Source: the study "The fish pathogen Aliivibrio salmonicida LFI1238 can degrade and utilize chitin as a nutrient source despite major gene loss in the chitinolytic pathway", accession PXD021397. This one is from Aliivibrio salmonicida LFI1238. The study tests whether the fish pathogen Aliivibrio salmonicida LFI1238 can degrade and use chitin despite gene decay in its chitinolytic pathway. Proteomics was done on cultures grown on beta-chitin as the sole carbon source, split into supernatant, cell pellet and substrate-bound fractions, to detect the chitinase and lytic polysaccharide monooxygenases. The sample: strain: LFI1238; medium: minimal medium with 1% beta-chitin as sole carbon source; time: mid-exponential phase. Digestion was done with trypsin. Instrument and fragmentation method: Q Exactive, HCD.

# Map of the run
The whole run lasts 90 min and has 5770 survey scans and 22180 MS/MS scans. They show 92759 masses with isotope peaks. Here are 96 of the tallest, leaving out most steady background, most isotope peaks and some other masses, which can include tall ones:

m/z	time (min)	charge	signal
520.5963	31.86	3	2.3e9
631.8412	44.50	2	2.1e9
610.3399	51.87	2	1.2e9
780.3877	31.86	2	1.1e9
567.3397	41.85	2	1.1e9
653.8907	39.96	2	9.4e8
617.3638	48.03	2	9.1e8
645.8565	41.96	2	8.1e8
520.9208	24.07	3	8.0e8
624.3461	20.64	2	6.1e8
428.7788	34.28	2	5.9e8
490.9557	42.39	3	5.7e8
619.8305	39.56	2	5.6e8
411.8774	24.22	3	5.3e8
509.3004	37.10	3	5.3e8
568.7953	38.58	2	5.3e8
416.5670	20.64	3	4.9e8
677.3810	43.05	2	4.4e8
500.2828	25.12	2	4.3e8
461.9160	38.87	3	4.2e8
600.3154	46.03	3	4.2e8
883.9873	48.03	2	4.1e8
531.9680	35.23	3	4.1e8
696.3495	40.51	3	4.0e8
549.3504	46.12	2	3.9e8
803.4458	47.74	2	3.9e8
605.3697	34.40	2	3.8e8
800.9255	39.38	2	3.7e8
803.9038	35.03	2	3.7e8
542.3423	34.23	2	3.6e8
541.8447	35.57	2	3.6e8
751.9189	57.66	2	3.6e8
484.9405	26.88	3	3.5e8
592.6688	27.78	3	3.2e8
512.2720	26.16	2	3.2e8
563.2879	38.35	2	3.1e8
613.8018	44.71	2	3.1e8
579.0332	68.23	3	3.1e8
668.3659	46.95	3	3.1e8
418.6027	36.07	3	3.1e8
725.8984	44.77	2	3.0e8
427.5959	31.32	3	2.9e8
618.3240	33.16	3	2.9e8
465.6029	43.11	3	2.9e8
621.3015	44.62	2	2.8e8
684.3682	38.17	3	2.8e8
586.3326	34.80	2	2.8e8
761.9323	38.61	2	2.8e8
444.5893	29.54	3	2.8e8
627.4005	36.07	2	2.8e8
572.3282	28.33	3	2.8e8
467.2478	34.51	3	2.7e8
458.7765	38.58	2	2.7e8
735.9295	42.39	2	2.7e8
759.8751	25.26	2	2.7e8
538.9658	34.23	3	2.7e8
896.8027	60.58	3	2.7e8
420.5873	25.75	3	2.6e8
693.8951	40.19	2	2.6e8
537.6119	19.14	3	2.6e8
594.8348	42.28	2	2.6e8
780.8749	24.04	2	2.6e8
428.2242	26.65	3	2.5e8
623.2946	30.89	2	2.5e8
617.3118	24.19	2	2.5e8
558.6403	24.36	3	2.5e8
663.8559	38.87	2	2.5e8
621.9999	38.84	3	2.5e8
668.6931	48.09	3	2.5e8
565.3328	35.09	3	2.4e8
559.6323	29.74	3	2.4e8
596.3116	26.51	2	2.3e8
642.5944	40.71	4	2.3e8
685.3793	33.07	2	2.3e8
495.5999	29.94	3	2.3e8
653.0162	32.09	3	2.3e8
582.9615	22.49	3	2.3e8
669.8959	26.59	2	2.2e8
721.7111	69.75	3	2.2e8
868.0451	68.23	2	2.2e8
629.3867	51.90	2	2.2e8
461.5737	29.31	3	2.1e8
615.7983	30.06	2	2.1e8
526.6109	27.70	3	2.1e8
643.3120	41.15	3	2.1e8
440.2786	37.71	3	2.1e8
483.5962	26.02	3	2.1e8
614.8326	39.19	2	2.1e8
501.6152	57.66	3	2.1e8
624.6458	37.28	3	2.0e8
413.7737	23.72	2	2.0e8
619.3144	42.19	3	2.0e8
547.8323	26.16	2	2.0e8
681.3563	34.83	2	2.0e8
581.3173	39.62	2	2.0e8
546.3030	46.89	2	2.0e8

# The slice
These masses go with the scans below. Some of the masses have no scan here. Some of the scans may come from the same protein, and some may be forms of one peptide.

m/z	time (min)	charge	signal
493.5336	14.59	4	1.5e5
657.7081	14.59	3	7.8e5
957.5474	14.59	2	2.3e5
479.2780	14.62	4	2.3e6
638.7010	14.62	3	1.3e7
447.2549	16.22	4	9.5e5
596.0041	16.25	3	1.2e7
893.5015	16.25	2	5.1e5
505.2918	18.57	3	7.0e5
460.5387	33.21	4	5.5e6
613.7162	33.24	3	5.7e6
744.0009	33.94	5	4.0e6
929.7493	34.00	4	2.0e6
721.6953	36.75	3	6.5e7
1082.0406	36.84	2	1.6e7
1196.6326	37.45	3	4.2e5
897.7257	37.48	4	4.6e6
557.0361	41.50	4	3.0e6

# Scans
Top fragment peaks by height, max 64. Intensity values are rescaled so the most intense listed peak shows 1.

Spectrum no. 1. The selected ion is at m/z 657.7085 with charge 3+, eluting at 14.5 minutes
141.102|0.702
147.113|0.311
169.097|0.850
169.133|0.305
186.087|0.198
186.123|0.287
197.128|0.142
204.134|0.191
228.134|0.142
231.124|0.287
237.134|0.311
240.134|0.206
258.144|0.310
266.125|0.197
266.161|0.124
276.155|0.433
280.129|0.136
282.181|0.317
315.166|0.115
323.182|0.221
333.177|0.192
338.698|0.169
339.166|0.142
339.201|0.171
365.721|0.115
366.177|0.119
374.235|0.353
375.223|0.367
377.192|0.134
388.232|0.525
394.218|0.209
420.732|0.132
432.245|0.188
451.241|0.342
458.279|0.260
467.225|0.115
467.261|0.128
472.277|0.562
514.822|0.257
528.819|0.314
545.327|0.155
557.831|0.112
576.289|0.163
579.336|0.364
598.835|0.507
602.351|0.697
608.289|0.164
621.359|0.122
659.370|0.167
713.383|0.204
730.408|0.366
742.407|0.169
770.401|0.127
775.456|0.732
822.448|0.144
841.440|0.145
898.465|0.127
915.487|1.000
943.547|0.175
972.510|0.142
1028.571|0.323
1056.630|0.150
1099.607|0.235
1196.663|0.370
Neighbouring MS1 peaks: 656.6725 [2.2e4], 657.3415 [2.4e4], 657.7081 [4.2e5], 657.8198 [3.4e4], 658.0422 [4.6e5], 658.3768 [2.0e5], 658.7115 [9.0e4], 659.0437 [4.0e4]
Likeliest peptide: [+57.0215]-KHQKPVPALGQQGGIVEK, probability 85%; K[+57.0215]HQKPVPALGQQGGIVEK, probability 5%
The doubt is over which residue is modified.
Marked peaks (first sequence): 141.102 (internal-PA-CO), 147.113 (y1), 169.097 (internal-PA), 169.133 (internal-PV-CO), 186.087 (internal-GQ), 186.123 (b1), 197.128 (internal-PV), 228.134 (internal-GGI), 258.144 (y2-H2O), 266.125 (internal-HQ), 276.155 (y2), 282.181 (internal-PAL), 323.182 (b2), 338.698 (b5++), 339.201 (internal-PALG), 375.223 (y3), 388.232 (b6++), 394.218 (internal-HQK), 420.732 (y8-H2O++), 451.241 (b3), 467.261 (internal-PALGQ), 472.277 (b8++), 528.819 (b9++), 545.327 (y5), 579.336 (b4), 598.835 (y12++), 602.351 (y6), 621.359 (b11++), 713.383 (y7-NH3), 730.408 (y7), 742.407 (b14++), 775.456 (b6), 841.440 (y8-NH3), 898.465 (y9-NH3), 915.487 (y9), 943.547 (b8), 1028.571 (y10), 1056.630 (b9), 1099.607 (y11), 1196.663 (y12)

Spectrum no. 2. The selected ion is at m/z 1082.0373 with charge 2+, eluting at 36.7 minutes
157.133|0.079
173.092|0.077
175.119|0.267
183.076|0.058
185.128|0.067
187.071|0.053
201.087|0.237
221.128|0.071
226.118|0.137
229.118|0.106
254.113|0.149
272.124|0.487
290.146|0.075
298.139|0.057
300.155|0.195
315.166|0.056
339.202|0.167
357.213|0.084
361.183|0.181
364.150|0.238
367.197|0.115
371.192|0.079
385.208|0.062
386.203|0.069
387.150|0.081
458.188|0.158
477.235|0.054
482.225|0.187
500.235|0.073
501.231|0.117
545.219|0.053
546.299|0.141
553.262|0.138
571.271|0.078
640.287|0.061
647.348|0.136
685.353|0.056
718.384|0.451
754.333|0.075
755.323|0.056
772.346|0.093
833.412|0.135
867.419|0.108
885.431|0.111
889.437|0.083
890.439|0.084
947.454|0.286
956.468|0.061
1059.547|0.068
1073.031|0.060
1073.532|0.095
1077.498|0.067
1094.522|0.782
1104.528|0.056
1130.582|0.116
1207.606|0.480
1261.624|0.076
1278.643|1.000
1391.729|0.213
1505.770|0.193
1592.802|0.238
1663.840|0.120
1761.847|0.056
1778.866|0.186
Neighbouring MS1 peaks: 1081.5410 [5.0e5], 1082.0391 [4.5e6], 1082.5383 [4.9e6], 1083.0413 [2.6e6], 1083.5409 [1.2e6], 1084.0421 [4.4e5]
Likeliest peptide: EAAIDASNIAIFNDATGKADR, probability 99%
Marked peaks: 157.133 (internal-AI-CO), 173.092 (a2), 175.119 (y1), 183.076 (b2-H2O), 185.128 (internal-AI), 187.071 (internal-DA), 201.087 (b2), 229.118 (internal-ID), 254.113 (b3-H2O), 272.124 (b3), 290.146 (y2), 300.155 (internal-AID), 315.166 (internal-SNI), 357.213 (a4), 361.183 (y3), 367.197 (b4-H2O), 371.192 (internal-AAID), 385.208 (b4), 386.203 (internal-ASNI), 482.225 (b5-H2O), 500.235 (b5), 546.299 (y5), 553.262 (b6-H2O), 571.271 (b6), 640.287 (b7-H2O), 647.348 (y6), 718.384 (y7), 754.333 (b8-H2O), 755.323 (b8-NH3), 772.346 (b8), 833.412 (y8), 867.419 (b9-H2O), 885.431 (b9), 947.454 (y9), 956.468 (b10), 1073.031 (parent-H2O++), 1073.532 (parent-NH3++), 1077.498 (y10-NH3), 1094.522 (y10), 1207.606 (y11), 1261.624 (y12-NH3), 1278.643 (y12), 1391.729 (y13), 1505.770 (y14), 1592.802 (y15), 1663.840 (y16), 1761.847 (y17-NH3), 1778.866 (y17)

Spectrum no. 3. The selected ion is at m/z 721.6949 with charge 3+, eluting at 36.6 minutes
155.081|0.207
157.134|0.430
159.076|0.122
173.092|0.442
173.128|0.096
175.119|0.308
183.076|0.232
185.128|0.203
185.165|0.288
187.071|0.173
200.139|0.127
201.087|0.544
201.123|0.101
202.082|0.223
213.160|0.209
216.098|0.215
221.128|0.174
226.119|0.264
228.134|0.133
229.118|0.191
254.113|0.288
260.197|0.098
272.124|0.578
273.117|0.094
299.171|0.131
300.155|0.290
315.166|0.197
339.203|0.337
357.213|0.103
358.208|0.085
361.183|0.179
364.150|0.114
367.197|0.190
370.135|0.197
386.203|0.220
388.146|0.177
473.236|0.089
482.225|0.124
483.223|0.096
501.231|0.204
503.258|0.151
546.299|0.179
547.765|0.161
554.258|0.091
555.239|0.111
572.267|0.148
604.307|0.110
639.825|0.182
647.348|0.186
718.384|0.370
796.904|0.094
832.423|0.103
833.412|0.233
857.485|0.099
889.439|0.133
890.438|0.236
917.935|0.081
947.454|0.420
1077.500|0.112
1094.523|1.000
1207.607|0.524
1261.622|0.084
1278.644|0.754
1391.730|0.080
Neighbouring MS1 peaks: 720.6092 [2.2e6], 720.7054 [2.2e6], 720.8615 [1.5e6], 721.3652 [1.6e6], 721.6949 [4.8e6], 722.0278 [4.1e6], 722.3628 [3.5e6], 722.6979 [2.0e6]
Same neutral mass as scan 2, in a different charge state and at about the same time. Shared peaks include that scan's y6, y7, y8, y9, y10, y11, y12 and y13.
Likeliest peptide: EAAIDASNIAIFNDATGKADR, probability 99%
Marked peaks: 157.134 (internal-AI-CO), 159.076 (internal-AS), 173.092 (a2), 175.119 (y1), 183.076 (b2-H2O), 185.128 (internal-AI), 187.071 (internal-DA), 200.139 (internal-KA), 201.087 (b2), 201.123 (internal-ID-CO), 202.082 (internal-SN), 228.134 (internal-NI), 229.118 (internal-ID), 254.113 (b3-H2O), 272.124 (b3), 273.117 (y2-NH3), 299.171 (internal-NIA), 300.155 (internal-AID), 315.166 (internal-SNI), 358.208 (internal-ATGK), 361.183 (y3), 367.197 (b4-H2O), 386.203 (internal-ASNI), 388.146 (internal-DASN), 482.225 (b5-H2O), 546.299 (y5), 547.765 (y10++), 604.307 (y11++), 639.825 (y12++), 647.348 (y6), 718.384 (y7), 796.904 (y15++), 832.423 (y16++), 833.412 (y8), 947.454 (y9), 1077.500 (y10-NH3), 1094.523 (y10), 1207.607 (y11), 1261.622 (y12-NH3), 1278.644 (y12), 1391.730 (y13)

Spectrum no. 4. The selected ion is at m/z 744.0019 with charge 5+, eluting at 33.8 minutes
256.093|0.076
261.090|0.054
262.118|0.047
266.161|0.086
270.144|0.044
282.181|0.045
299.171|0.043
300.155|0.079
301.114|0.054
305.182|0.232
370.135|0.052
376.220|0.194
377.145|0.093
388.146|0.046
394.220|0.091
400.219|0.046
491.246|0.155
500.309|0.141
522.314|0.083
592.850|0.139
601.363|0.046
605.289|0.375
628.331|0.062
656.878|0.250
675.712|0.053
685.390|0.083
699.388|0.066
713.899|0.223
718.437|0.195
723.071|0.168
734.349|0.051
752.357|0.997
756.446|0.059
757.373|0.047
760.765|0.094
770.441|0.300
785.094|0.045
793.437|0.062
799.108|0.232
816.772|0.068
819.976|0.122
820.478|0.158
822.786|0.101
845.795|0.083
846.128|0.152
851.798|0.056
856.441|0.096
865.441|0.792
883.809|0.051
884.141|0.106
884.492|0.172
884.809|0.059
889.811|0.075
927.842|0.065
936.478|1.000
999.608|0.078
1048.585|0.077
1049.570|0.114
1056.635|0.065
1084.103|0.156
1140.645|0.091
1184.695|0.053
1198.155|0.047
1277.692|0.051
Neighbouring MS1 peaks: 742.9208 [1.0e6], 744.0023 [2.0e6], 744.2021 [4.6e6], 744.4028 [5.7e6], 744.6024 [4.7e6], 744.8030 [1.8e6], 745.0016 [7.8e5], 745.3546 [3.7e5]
Likeliest peptide: KHQKPVPALGQQGGIVEKEAAIDASNIAIFNDATGK, probability 99%
Marked peaks: 262.118 (internal-FN), 266.161 (b2), 282.181 (internal-PAL), 299.171 (internal-LGQ), 300.155 (internal-AID), 301.114 (internal-NDA), 305.182 (y3), 376.220 (y4), 377.145 (internal-FND), 388.146 (internal-DASN), 394.220 (b3), 400.219 (internal-KEAA), 491.246 (y5), 500.309 (b9++), 522.314 (b4), 592.850 (b11++), 601.363 (b5-H2O), 605.289 (y6), 656.878 (b12++), 675.712 (b19+++), 685.390 (b13++), 699.388 (b20+++), 713.899 (b14++), 718.437 (b6), 723.071 (b21+++), 734.349 (y7-H2O), 752.357 (y7), 760.765 (b22+++), 770.441 (b15++), 799.108 (b23+++), 819.976 (b16++), 820.478 (b16++ isotope), 822.786 (b24+++), 851.798 (b25+++), 865.441 (y8), 884.492 (b17++), 889.811 (b26+++), 936.478 (y9), 999.608 (b9), 1048.585 (b20++), 1049.570 (y10), 1056.635 (b10), 1084.103 (b21++), 1140.645 (b22++), 1184.695 (b11), 1198.155 (b23++)

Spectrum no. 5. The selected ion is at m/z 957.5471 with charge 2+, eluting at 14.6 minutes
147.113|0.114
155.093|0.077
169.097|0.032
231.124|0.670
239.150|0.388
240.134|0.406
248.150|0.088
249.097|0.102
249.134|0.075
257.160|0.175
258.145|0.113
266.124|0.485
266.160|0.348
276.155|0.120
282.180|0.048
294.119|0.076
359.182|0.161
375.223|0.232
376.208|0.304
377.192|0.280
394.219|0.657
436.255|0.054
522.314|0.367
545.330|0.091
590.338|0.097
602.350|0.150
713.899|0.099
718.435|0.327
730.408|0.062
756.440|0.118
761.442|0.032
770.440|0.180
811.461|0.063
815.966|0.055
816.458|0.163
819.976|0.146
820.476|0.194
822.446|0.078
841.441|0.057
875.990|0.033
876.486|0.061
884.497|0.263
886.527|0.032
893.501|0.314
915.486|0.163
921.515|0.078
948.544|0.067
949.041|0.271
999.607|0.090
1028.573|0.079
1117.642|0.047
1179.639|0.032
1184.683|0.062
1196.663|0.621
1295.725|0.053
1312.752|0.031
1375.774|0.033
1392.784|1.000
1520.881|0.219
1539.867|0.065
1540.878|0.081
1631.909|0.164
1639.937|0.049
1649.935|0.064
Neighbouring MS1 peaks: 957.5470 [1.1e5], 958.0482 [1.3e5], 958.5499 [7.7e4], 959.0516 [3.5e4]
Relative to scan 1, this peptide measures about 57.02 Da lighter. Recurring here: that scan's y2, y3, y5, y6, y7, y9, y10 and y12. Shifted by that mass: scan 1's b2 to 266.160, b3 to 394.219, b4 to 522.314, b6 to 718.435, b8 to 886.527.
Likeliest peptide: KHQKPVPALGQQGGIVEK, probability 99%
Marked peaks: 147.113 (y1), 169.097 (internal-PA), 248.150 (b2-H2O), 249.134 (b2-NH3), 257.160 (internal-QK), 258.145 (y2-H2O), 266.124 (internal-HQ), 266.160 (b2), 276.155 (y2), 282.180 (internal-PAL), 375.223 (y3), 376.208 (b3-H2O), 377.192 (b3-NH3), 394.219 (b3), 522.314 (b4), 545.330 (y5), 602.350 (y6), 713.899 (b14++), 718.435 (b6), 730.408 (y7), 761.442 (b15-H2O++), 770.440 (b15++), 811.461 (b16-NH3++), 815.966 (y16-H2O++), 816.458 (y16-NH3++), 819.976 (b16++), 820.476 (b16++ isotope), 841.441 (y8-NH3), 875.990 (b17-NH3++), 876.486 (b17-NH3++ isotope), 884.497 (b17++), 886.527 (b8), 893.501 (y17++), 915.486 (y9), 948.544 (parent-H2O++), 949.041 (parent-NH3++), 999.607 (b9), 1028.573 (y10), 1179.639 (y12-NH3), 1184.683 (b11), 1196.663 (y12), 1295.725 (y13), 1312.752 (b12), 1392.784 (y14), 1520.881 (y15), 1539.867 (b15), 1540.878 (b15 isotope), 1631.909 (y16-NH3)

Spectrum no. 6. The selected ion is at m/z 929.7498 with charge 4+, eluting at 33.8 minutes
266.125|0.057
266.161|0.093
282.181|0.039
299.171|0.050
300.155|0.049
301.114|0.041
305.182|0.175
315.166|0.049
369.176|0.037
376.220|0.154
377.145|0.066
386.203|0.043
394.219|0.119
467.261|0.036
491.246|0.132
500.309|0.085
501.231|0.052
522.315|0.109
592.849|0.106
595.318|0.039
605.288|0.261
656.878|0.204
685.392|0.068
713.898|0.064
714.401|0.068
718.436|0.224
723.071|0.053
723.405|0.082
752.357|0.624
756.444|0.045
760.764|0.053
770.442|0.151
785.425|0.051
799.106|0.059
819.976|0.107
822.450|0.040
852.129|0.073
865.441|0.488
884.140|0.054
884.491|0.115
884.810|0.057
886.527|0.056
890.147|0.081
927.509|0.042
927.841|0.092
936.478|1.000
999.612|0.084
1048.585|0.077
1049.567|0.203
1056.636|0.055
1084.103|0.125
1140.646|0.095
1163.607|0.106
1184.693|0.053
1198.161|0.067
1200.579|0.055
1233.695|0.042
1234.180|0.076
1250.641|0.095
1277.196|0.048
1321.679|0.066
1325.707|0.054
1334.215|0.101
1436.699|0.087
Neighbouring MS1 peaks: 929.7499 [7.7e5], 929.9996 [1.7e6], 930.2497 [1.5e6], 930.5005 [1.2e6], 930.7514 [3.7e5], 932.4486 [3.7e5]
Same neutral mass as scan 4, at another charge and at about the same time. Recurring here: that scan's y3, y4, y5, y6, y7, y8, y9 and y10.
Likeliest peptide: KHQKPVPALGQQGGIVEKEAAIDASNIAIFNDATGK, probability 99%
Marked peaks: 266.125 (internal-HQ), 266.161 (b2), 282.181 (internal-PAL), 299.171 (internal-LGQ), 300.155 (internal-AID), 301.114 (internal-NDA), 305.182 (y3), 315.166 (internal-SNI), 376.220 (y4), 377.145 (internal-FND), 386.203 (internal-ASNI), 394.219 (b3), 467.261 (internal-PALGQ), 491.246 (y5), 500.309 (b9++), 522.315 (b4), 592.849 (b11++), 595.318 (internal-PALGQQ), 605.288 (y6), 656.878 (b12++), 685.392 (b13++), 713.898 (b14++), 714.401 (b14++ isotope), 718.436 (b6), 723.071 (b21+++), 723.405 (b21+++ isotope), 752.357 (y7), 760.764 (b22+++), 770.442 (b15++), 799.106 (b23+++), 819.976 (b16++), 865.441 (y8), 884.491 (b17++), 886.527 (b8), 927.509 (b27+++), 927.841 (b27+++ isotope), 936.478 (y9), 999.612 (b9), 1048.585 (b20++), 1049.567 (y10), 1056.636 (b10), 1084.103 (b21++), 1140.646 (b22++), 1163.607 (y11), 1184.693 (b11), 1198.161 (b23++), 1250.641 (y12), 1277.196 (b25++), 1321.679 (y13), 1325.707 (b26-NH3++), 1334.215 (b26++), 1436.699 (y14)

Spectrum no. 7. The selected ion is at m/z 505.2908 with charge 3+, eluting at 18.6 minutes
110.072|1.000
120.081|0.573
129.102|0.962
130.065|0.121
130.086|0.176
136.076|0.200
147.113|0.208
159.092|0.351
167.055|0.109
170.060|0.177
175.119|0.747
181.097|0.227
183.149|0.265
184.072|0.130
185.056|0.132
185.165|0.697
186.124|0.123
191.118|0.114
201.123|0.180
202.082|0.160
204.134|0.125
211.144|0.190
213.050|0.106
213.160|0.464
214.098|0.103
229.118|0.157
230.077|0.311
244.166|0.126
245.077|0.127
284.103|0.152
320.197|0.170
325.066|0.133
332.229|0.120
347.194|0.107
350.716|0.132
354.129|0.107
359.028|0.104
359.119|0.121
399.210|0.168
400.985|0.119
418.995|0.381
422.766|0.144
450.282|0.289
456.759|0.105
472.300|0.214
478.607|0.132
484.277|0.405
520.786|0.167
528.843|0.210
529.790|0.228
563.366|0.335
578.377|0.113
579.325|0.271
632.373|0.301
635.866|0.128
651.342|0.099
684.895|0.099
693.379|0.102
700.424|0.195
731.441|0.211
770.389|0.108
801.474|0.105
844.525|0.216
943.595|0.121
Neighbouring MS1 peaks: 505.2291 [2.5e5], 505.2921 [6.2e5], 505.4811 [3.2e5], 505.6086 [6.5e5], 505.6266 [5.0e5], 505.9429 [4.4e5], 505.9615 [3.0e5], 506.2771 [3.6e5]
Likeliest peptide: NDEVIVLVGKDKGK, probability 99%
Marked peaks: 129.102 (y1-H2O), 130.086 (y1-NH3), 147.113 (y1), 186.124 (y2-H2O), 202.082 (a2), 204.134 (y2), 213.050 (b2-NH3), 230.077 (b2), 332.229 (y3), 359.119 (b3), 422.766 (y8++), 472.300 (y9++), 528.843 (y10++), 578.377 (y11++), 632.373 (y6), 731.441 (y7), 844.525 (y8), 943.595 (y9)
Probable co-eluting peptide: M[+15.9949]PIVEQTHLFKR, 3+, precursor 505.61. Ions: 175.119 (y1), 450.282 (y3), 563.366 (y4), 700.424 (y5), 801.474 (y6)

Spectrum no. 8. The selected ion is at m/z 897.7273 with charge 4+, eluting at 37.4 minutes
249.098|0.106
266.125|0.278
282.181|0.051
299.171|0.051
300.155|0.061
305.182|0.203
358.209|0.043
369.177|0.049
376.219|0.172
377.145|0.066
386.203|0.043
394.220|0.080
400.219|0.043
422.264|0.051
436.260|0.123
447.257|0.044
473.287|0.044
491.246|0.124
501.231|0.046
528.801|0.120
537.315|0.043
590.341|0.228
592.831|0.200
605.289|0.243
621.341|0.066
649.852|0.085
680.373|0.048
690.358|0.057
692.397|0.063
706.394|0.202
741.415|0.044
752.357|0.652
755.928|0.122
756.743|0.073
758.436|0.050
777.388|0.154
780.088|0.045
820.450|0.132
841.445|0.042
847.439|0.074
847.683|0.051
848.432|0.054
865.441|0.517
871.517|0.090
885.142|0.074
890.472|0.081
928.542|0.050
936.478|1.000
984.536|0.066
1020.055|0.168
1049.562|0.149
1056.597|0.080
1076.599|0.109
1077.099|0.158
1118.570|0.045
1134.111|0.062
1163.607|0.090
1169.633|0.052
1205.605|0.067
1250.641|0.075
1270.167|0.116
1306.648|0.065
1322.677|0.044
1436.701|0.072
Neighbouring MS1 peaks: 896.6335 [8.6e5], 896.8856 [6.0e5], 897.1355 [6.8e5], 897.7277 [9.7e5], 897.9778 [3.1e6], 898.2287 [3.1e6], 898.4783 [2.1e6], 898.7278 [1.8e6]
Compared with scan 6, this peptide measures about 128.09 Da lighter. The peaks in common include scan 6's y6, y7, y8, y9, y10, y11, y12 and y14. Shifted by that mass: that scan's b3 to 266.125 (b2 here), b4 to 394.220 (b3 here), b6 to 590.341 (b5 here), b8 to 758.436 (b7 here), b9 to 871.517 (b8 here).
Likeliest peptide: HQKPVPALGQQGGIVEKEAAIDASNIAIFNDATGK, probability 99%
Marked peaks: 249.098 (b2-NH3), 266.125 (b2), 282.181 (internal-PAL), 299.171 (internal-LGQ), 300.155 (internal-AID), 305.182 (y3), 358.209 (y4-H2O), 376.219 (y4), 377.145 (internal-FND), 386.203 (internal-ASNI), 394.220 (b3), 400.219 (internal-KEAA), 436.260 (b8++), 491.246 (y5), 528.801 (b10++), 590.341 (b5), 592.831 (b11++), 605.289 (y6), 621.341 (b12++), 649.852 (b13++), 680.373 (b20+++), 706.394 (b14++), 752.357 (y7), 755.928 (b15++), 758.436 (b7), 780.088 (b23+++), 820.450 (b16++), 847.439 (y8-H2O), 865.441 (y8), 871.517 (b8), 928.542 (b9), 936.478 (y9), 984.536 (b19++), 1020.055 (b20++), 1049.562 (y10), 1056.597 (b10), 1076.599 (b21++), 1077.099 (b21++ isotope), 1134.111 (b22++), 1163.607 (y11), 1169.633 (b23++), 1250.641 (y12), 1270.167 (b25++), 1436.701 (y14)

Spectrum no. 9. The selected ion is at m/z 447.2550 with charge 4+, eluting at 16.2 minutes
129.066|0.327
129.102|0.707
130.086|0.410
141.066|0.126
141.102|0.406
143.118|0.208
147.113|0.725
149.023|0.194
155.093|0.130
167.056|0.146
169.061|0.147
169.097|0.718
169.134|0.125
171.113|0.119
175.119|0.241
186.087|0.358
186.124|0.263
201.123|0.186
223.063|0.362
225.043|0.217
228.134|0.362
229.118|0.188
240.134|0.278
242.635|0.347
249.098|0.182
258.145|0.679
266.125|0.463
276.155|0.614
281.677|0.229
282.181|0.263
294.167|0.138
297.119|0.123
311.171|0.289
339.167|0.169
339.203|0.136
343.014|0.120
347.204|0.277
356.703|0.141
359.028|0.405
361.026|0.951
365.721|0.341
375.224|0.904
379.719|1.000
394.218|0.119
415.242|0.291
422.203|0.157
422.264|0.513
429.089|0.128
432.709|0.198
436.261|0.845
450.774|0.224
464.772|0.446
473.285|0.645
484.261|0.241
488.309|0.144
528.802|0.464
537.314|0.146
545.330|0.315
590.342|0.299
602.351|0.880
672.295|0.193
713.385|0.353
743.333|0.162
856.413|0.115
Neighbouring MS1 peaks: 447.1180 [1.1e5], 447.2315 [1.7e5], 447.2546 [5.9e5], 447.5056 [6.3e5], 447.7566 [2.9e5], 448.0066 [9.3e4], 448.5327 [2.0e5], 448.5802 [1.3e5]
Relative to scan 5, the neutral mass is about 128.09 Da lighter. Recurring here: that scan's y1, y2, y3, y5 and y6. Moved by the same mass: that scan's b3 to 266.125 (b2 here), b4 to 394.218 (b3 here), b6 to 590.342 (b5 here).
Likeliest peptide: HQKPVPALGQQGGIVEK, probability 99%
Marked peaks: 129.102 (y1-H2O), 130.086 (y1-NH3), 141.102 (internal-PA-CO), 143.118 (internal-LG-CO), 147.113 (y1), 169.097 (internal-PA), 171.113 (internal-LG), 186.087 (internal-GQ), 201.123 (internal-VE-CO), 228.134 (internal-GGI), 229.118 (internal-VE), 249.098 (b2-NH3), 258.145 (y2-H2O), 266.125 (b2), 276.155 (y2), 282.181 (internal-PAL), 339.203 (internal-PALG), 356.703 (y7-H2O++), 375.224 (y3), 379.719 (b7++), 394.218 (b3), 436.261 (b8++), 464.772 (b9++), 488.309 (y4), 528.802 (b10++), 545.330 (y5), 590.342 (b5), 602.351 (y6), 713.385 (y7-NH3)

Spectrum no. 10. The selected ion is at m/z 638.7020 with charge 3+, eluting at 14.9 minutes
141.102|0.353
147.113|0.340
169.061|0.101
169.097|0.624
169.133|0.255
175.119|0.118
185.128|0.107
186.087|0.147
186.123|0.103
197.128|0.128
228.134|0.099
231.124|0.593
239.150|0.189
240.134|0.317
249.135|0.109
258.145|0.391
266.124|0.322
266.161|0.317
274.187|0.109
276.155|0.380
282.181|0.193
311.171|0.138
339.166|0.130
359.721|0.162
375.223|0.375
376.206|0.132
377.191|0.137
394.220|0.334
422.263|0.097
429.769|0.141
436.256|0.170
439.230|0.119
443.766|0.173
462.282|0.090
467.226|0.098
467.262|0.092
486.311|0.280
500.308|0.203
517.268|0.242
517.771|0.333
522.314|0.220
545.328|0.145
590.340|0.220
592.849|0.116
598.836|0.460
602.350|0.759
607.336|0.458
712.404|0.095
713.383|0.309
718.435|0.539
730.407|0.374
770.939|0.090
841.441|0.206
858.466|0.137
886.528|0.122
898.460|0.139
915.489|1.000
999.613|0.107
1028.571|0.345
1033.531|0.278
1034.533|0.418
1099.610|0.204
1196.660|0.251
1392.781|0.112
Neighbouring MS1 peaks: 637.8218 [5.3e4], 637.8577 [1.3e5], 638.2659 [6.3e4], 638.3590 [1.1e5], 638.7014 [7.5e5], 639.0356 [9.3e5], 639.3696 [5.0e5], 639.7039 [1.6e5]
Same neutral mass as scan 5, in a different charge state and at about the same time. The peaks in common include that scan's y3, y5, y6, y7, y9, y10, y12 and y14.
Likeliest peptide: KHQKPVPALGQQGGIVEK, probability 99%
Marked peaks: 141.102 (internal-PA-CO), 147.113 (y1), 169.097 (internal-PA), 169.133 (internal-PV-CO), 185.128 (internal-AL), 186.087 (internal-GQ), 197.128 (internal-PV), 228.134 (internal-GGI), 249.135 (b2-NH3), 258.145 (y2-H2O), 266.124 (internal-HQ), 266.161 (b2), 276.155 (y2), 282.181 (internal-PAL), 359.721 (b6++), 375.223 (y3), 376.206 (b3-H2O), 377.191 (b3-NH3), 394.220 (b3), 443.766 (b8++), 467.262 (internal-PALGQ), 500.308 (b9++), 522.314 (b4), 545.328 (y5), 592.849 (b11++), 598.836 (y12++), 602.350 (y6), 712.404 (y7-H2O), 713.383 (y7-NH3), 718.435 (b6), 730.407 (y7), 841.441 (y8-NH3), 858.466 (y8), 886.528 (b8), 898.460 (y9-NH3), 915.489 (y9), 999.613 (b9), 1028.571 (y10), 1099.610 (y11), 1196.660 (y12), 1392.781 (y14)

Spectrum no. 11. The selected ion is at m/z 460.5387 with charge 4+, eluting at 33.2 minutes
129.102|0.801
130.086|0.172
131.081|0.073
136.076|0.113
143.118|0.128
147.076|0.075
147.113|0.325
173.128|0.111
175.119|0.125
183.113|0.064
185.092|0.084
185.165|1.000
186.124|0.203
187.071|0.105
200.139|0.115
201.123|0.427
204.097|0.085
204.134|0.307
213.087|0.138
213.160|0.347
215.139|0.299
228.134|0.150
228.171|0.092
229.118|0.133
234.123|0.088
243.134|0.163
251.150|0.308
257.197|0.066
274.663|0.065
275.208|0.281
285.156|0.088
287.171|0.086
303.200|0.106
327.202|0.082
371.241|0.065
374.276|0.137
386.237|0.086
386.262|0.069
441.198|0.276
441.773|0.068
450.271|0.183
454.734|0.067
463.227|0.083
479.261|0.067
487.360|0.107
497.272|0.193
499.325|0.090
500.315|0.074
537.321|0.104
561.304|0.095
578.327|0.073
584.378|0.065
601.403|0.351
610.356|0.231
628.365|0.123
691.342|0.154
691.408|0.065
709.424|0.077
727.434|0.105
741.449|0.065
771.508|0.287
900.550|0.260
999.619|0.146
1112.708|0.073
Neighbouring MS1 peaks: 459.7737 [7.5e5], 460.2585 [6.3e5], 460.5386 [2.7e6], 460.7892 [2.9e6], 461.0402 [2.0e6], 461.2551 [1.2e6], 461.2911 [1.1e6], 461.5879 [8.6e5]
Likeliest peptide: VLETGKVIVEGINLVKK, probability 99%
Marked peaks: 129.102 (y1-H2O), 130.086 (y1-NH3), 147.113 (y1), 185.165 (a2), 186.124 (internal-GK), 187.071 (internal-EG), 200.139 (internal-IN-CO), 201.123 (internal-VE-CO), 213.160 (b2), 215.139 (internal-LE-CO), 228.134 (internal-IN), 228.171 (internal-KV), 229.118 (internal-VE), 243.134 (internal-LE), 257.197 (y2-H2O), 275.208 (y2), 285.156 (internal-GIN), 287.171 (internal-TGK), 327.202 (internal-NLV), 374.276 (y3), 386.237 (internal-TGKV), 386.262 (y7++), 441.773 (y8-H2O++), 487.360 (y4), 500.315 (y9++), 584.378 (y5-NH3), 601.403 (y5), 610.356 (b6-H2O), 628.365 (b6), 709.424 (b7-H2O), 727.434 (b7), 771.508 (y7), 900.550 (y8), 999.619 (y9), 1112.708 (y10)

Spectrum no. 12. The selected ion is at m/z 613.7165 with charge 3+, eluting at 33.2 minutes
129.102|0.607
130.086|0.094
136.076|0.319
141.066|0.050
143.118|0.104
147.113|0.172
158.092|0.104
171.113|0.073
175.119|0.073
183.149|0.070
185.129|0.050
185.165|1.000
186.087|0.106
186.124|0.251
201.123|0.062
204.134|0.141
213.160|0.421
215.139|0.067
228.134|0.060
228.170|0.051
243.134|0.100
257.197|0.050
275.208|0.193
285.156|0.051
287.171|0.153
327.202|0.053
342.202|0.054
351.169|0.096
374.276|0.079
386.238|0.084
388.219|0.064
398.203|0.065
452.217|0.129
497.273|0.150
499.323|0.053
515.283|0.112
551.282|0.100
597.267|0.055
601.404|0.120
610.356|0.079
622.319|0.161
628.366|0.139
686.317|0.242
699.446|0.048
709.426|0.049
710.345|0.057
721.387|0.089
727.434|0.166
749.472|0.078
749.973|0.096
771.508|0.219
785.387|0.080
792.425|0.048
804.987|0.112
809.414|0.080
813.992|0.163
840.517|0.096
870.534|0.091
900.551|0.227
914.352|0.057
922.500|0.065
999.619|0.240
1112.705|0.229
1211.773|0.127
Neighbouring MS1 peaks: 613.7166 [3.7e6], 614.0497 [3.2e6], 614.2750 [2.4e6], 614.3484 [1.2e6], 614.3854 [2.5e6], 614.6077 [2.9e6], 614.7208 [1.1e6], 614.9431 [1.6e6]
Same neutral mass as scan 11, at another charge and at about the same time. The peaks in common include that scan's y1, y2, y3, y5, y7, y8, y9 and y10.
Likeliest peptide: VLETGKVIVEGINLVKK, probability 99%
Marked peaks: 129.102 (y1-H2O), 130.086 (y1-NH3), 143.118 (internal-GI-CO), 147.113 (y1), 171.113 (internal-GI), 185.165 (a2), 186.124 (internal-GK), 213.160 (b2), 215.139 (internal-LE-CO), 228.134 (internal-IN), 228.170 (internal-KV), 243.134 (internal-LE), 257.197 (y2-H2O), 275.208 (y2), 285.156 (internal-GIN), 287.171 (internal-TGK), 327.202 (internal-NLV), 342.202 (b3), 374.276 (y3), 386.238 (internal-TGKV), 601.404 (y5), 610.356 (b6-H2O), 628.366 (b6), 709.426 (b7-H2O), 727.434 (b7), 749.472 (y14++), 749.973 (y14++ isotope), 771.508 (y7), 804.987 (y15-H2O++), 813.992 (y15++), 840.517 (b8), 870.534 (y16++), 900.551 (y8), 999.619 (y9), 1112.705 (y10), 1211.773 (y11)
Probable co-eluting peptide: NADYTGYEAAVAYTM[+15.9949]GK, 3+, precursor 614.27. Ions: 186.087 (b2), 204.134 (y2), 351.169 (y3), 452.217 (y4), 686.317 (y6), 785.387 (y7), 914.352 (b8)

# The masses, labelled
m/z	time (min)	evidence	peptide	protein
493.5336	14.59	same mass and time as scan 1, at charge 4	[+57.0215]-KHQKPVPALGQQGGIVEK (site uncertain)	rplX
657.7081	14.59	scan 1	[+57.0215]-KHQKPVPALGQQGGIVEK (site uncertain)	rplX
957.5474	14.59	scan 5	KHQKPVPALGQQGGIVEK	rplX
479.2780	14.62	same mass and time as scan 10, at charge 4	KHQKPVPALGQQGGIVEK	rplX
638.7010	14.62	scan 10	KHQKPVPALGQQGGIVEK	rplX
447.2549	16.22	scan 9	HQKPVPALGQQGGIVEK	rplX
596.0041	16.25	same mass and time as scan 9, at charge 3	HQKPVPALGQQGGIVEK	rplX
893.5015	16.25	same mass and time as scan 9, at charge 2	HQKPVPALGQQGGIVEK	rplX
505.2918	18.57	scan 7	NDEVIVLVGKDKGK	rplX
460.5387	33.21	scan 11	VLETGKVIVEGINLVKK	rplX
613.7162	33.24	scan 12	VLETGKVIVEGINLVKK	rplX
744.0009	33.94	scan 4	KHQKPVPALGQQGGIVEKEAAIDASNIAIFNDATGK	rplX
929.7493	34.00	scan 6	KHQKPVPALGQQGGIVEKEAAIDASNIAIFNDATGK	rplX
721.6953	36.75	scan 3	EAAIDASNIAIFNDATGKADR	rplX
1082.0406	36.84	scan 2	EAAIDASNIAIFNDATGKADR	rplX
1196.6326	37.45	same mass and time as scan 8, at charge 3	HQKPVPALGQQGGIVEKEAAIDASNIAIFNDATGK	rplX
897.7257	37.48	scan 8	HQKPVPALGQQGGIVEKEAAIDASNIAIFNDATGK	rplX
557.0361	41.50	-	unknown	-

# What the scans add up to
- Scans 1, 2, 3, 4, 5, 6, 7, 8, 9, 10, 11 and 12: 7 peptides of Large ribosomal subunit protein uL24 (rplX, B6EPT6). These scans cover residues 8-21 and 28-82 of its 105 residues.